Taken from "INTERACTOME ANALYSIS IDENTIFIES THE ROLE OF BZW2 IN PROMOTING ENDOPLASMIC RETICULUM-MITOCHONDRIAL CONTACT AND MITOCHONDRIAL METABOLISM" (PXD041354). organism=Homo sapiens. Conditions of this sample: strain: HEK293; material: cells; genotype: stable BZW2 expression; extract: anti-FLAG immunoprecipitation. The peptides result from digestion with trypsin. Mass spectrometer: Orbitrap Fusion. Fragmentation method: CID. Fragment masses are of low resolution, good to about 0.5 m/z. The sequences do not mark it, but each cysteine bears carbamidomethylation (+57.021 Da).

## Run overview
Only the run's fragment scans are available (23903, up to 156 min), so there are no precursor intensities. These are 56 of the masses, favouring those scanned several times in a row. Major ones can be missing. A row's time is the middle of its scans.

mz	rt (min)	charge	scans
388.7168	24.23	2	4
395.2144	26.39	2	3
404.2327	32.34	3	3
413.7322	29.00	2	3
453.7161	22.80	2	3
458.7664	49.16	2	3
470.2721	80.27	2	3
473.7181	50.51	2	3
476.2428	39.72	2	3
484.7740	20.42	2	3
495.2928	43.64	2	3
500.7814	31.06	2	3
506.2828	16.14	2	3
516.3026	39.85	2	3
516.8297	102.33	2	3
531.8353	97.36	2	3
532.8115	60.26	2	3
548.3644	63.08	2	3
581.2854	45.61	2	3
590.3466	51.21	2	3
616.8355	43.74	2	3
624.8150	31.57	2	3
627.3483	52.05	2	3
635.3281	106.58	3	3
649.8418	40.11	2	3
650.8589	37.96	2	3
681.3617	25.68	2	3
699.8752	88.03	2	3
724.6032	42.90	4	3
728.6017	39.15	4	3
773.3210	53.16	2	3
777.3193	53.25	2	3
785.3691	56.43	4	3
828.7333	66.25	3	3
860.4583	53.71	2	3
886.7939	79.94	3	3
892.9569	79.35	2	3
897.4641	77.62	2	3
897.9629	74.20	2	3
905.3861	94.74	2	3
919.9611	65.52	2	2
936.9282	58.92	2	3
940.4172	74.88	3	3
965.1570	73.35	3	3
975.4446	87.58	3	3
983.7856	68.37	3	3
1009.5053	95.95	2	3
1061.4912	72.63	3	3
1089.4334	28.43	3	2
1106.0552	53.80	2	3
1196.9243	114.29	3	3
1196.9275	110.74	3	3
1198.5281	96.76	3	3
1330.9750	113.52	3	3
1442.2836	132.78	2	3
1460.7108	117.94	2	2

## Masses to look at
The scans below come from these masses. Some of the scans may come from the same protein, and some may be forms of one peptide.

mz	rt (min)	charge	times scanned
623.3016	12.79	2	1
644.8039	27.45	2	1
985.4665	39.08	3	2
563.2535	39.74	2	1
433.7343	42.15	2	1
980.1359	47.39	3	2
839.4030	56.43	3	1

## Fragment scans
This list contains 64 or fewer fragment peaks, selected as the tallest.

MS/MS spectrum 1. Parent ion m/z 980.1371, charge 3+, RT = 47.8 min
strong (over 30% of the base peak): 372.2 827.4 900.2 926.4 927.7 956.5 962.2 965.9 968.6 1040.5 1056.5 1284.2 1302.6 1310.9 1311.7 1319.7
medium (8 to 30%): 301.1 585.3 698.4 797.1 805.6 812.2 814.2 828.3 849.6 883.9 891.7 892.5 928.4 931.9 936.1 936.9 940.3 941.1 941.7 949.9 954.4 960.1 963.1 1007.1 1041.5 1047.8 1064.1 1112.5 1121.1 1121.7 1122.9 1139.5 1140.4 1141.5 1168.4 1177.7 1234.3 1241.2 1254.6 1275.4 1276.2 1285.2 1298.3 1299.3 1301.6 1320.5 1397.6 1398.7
Sequence: (+43.01)-NHKEEMSQLTGQNSGDVNVEINVAPGK
Probability: 0.75
Lower-ranked matches: another sequence or form (0.25)
Interpreted peaks:
  301.1 y3+
  372.2 y4+
  585.3 y6+
  698.4 y7+
  812.2 b6+
  814.2 b14++
  827.4 y8+
  828.3 y8+ iso1
  849.6 y17++
  900.2 b16++ or y18++
  926.4 y9+
  949.9 b17++
  956.5 y19++
  1007.1 b18++
  1040.5 y10+
  1041.5 y10+ iso1
  1056.5 b19++
  1064.1 y21++
  1139.5 y11+
  1140.4 b9+
  1141.5 b9+ iso1
  1177.7 b21++
  1254.6 y12+
  1284.2 b23++
  1311.7 y13+
  1319.7 b24++

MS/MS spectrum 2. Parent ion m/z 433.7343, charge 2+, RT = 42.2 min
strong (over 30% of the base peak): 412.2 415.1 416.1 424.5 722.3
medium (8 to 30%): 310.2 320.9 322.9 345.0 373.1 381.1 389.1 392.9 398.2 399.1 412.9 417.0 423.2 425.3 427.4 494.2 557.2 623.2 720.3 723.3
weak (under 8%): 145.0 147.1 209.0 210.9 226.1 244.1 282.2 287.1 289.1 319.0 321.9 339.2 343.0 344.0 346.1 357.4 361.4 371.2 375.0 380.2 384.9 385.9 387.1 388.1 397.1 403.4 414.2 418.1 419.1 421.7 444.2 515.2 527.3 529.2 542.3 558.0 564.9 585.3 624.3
Sequence: (+43.01)-TVEALYK
Probability: 0.90
Interpreted peaks:
  145.0 b1+
  147.1 y1+
  226.1 b2-H2O+
  244.1 b2+
  310.2 y2+
  345.0 a3+
  373.1 b3+
  416.1 a4+
  423.2 y3+
  424.5 precursor-H2O++
  444.2 b4+
  494.2 y4+
  529.2 a5+
  557.2 b5+
  558.0 b5+ iso1
  623.2 y5+
  624.3 y5+ iso1
  720.3 b6+
  722.3 y6+
  723.3 y6+ iso1

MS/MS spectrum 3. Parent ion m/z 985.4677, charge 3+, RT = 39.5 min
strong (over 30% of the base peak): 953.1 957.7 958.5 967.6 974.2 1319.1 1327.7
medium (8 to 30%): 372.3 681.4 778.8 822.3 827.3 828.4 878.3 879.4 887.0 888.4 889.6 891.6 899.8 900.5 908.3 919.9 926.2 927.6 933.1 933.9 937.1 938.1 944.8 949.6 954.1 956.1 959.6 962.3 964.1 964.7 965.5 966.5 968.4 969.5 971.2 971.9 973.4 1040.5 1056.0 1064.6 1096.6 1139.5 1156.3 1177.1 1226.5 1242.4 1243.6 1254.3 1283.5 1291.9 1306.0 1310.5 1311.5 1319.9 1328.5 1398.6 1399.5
Sequence: (+43.01)-NHKEEM(+15.99)SQLTGQNSGDVNVEINVAPGK
Probability: 0.80
Lower-ranked matches: another sequence or form (0.20)
Interpreted peaks:
  372.3 y4+
  778.8 b13++
  822.3 b14++
  827.3 y8+
  828.4 y8+ iso1
  957.7 b17++
  1040.5 y10+
  1139.5 y11+
  1156.3 b9+
  1242.4 b22++
  1291.9 b23++
  1311.5 y13+
  1319.1 b24-NH3++ or b24-H2O++
  1327.7 b24++
  1398.6 y14+
  1399.5 y14+ iso1

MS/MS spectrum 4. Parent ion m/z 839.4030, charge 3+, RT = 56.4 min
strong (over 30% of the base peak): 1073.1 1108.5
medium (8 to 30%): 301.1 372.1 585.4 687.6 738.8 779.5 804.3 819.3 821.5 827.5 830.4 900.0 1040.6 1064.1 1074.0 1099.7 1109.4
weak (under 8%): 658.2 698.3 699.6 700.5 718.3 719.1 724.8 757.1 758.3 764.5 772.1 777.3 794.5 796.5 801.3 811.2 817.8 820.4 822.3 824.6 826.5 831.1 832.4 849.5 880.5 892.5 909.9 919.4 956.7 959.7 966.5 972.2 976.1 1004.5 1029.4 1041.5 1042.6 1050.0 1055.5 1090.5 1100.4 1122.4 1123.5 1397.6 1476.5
Sequence: EEMSQLTGQNSGDVNVEINVAPGK
Probability: 0.99
Interpreted peaks:
  301.1 y3+
  372.1 y4+
  585.4 y6+
  698.3 y7+
  718.3 b6+
  719.1 b6+ iso1
  738.8 b14++
  757.1 y15++
  801.3 b7-H2O+
  819.3 b7+
  820.4 b7+ iso1
  827.5 y8+
  849.5 y17++
  900.0 y18++
  909.9 b17++
  966.5 b18++
  1004.5 b9+
  1040.6 y10+
  1041.5 y10+ iso1
  1064.1 y21++ or b20-H2O++
  1073.1 b20++
  1099.7 b21-H2O++
  1100.4 b10-H2O+
  1108.5 b21++
  1476.5 b14+

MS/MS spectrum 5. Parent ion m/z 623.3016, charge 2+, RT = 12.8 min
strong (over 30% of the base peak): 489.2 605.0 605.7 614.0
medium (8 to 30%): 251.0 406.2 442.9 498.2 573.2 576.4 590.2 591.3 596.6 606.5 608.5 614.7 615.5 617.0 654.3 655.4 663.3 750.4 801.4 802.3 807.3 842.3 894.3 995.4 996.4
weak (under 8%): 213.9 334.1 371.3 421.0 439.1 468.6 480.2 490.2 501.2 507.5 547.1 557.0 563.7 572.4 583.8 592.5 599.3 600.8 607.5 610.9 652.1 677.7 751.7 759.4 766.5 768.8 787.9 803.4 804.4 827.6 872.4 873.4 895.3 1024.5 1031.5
Sequence: YSTSGSSGLTTGK
Probability: 0.99
Interpreted peaks:
  251.0 b2+
  334.1 b3-H2O+
  406.2 y4+
  421.0 b4-H2O+
  439.1 b4+
  489.2 y11-H2O++
  498.2 y11++
  501.2 y5-H2O+
  576.4 y6+
  614.0 precursor-H2O++
  652.1 b7-H2O+
  663.3 y7+
  750.4 y8+
  807.3 y9+
  894.3 y10+
  895.3 y10+ iso1
  995.4 y11+
  996.4 y11+ iso1
  1024.5 b11-H2O+

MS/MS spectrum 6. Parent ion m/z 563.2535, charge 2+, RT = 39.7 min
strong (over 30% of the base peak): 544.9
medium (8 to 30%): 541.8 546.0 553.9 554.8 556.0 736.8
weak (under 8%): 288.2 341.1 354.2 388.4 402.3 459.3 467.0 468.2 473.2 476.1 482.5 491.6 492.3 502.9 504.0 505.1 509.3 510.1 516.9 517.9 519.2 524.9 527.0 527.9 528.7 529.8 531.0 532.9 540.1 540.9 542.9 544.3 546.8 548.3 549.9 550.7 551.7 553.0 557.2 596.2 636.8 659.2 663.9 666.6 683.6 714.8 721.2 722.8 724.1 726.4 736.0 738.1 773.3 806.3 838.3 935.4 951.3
Sequence: (+43.01)-FEM(+15.99)EQNLR
Probability: 0.40
Lower-ranked matches: another sequence or form (0.60)
Interpreted peaks:
  288.2 y2+
  402.3 y3+
  467.0 b3+
  553.9 precursor-H2O++
  806.3 y6+
  838.3 b6+
  935.4 y7+
  951.3 b7+

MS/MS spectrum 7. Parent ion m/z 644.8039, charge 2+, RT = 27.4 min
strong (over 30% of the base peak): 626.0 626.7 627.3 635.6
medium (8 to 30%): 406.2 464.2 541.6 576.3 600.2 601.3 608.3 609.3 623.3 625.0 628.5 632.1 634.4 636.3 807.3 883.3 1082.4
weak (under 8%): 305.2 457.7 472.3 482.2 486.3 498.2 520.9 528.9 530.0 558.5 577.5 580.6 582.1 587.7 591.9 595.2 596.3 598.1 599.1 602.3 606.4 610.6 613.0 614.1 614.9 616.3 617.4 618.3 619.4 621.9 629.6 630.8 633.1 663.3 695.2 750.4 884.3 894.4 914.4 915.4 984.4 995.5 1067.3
Against scan 5, the neutral mass is about 43.00 Da heavier. Shared peaks include scan 5's y4+, y6+, y7+, y8+, y9+, y10+, y11+ and y11++. Shifted by that mass: that scan's b4+ to 482.2.
Sequence: (+43.01)-YSTSGSSGLTTGK
Probability: 0.85
Lower-ranked matches: another sequence or form (0.15)
Interpreted peaks:
  305.2 y3+
  406.2 y4+
  464.2 b4-H2O+
  482.2 b4+
  498.2 y11++
  541.6 y12++
  576.3 y6+
  577.5 y6+ iso1
  598.1 a6+
  608.3 b6-H2O+
  626.0 b6+
  635.6 precursor-H2O++
  663.3 y7+
  695.2 b7-H2O+
  750.4 y8+
  807.3 y9+
  883.3 b9+
  884.3 b9+ iso1
  894.4 y10+
  984.4 b10+
  995.5 y11+
  1082.4 y12+

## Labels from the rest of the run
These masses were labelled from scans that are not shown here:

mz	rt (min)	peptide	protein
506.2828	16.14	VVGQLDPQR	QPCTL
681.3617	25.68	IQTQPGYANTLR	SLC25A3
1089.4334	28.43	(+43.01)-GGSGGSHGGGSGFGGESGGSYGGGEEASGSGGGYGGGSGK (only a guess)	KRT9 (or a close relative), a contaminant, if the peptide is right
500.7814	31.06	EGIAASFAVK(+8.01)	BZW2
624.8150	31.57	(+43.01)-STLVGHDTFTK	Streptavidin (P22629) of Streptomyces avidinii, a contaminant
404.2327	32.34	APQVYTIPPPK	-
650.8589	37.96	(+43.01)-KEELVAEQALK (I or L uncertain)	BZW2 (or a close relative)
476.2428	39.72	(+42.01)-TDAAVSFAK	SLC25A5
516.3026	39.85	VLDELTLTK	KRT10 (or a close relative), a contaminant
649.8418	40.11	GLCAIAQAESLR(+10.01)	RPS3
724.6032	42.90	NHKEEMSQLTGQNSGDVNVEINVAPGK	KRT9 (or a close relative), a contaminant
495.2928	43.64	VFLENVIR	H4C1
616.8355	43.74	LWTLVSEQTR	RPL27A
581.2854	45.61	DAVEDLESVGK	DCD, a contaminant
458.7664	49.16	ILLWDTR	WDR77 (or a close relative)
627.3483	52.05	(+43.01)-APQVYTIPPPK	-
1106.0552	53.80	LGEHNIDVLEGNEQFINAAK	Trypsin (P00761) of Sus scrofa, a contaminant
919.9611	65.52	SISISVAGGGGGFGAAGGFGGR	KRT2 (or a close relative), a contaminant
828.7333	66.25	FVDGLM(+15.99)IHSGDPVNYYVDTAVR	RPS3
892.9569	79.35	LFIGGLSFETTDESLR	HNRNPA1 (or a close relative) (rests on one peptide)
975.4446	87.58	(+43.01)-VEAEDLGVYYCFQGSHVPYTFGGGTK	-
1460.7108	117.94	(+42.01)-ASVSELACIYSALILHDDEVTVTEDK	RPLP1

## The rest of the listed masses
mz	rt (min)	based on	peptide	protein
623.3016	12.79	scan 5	YSTSGSSGLTTGK	IMMT
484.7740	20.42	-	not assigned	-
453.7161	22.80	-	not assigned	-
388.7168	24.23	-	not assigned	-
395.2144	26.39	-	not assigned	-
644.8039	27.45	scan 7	(+43.01)-YSTSGSSGLTTGK	IMMT
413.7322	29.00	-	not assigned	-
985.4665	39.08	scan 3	(+43.01)-NHKEEM(+15.99)SQLTGQNSGDVNVEINVAPGK (uncertain)	KRT9 (or a close relative), a contaminant, if the peptide is right
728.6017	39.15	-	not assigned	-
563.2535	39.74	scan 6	(+43.01)-FEM(+15.99)EQNLR (only a guess)	KRT9 (or a close relative), a contaminant, if the peptide is right
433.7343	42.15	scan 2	(+43.01)-TVEALYK	SLC25A3
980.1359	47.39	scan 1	(+43.01)-NHKEEMSQLTGQNSGDVNVEINVAPGK (uncertain)	KRT9 (or a close relative), a contaminant, if the peptide is right
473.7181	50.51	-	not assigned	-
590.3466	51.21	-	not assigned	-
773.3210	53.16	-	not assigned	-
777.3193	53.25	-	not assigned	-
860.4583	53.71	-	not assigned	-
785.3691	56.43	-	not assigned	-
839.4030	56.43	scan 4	EEMSQLTGQNSGDVNVEINVAPGK	KRT9 (or a close relative), a contaminant
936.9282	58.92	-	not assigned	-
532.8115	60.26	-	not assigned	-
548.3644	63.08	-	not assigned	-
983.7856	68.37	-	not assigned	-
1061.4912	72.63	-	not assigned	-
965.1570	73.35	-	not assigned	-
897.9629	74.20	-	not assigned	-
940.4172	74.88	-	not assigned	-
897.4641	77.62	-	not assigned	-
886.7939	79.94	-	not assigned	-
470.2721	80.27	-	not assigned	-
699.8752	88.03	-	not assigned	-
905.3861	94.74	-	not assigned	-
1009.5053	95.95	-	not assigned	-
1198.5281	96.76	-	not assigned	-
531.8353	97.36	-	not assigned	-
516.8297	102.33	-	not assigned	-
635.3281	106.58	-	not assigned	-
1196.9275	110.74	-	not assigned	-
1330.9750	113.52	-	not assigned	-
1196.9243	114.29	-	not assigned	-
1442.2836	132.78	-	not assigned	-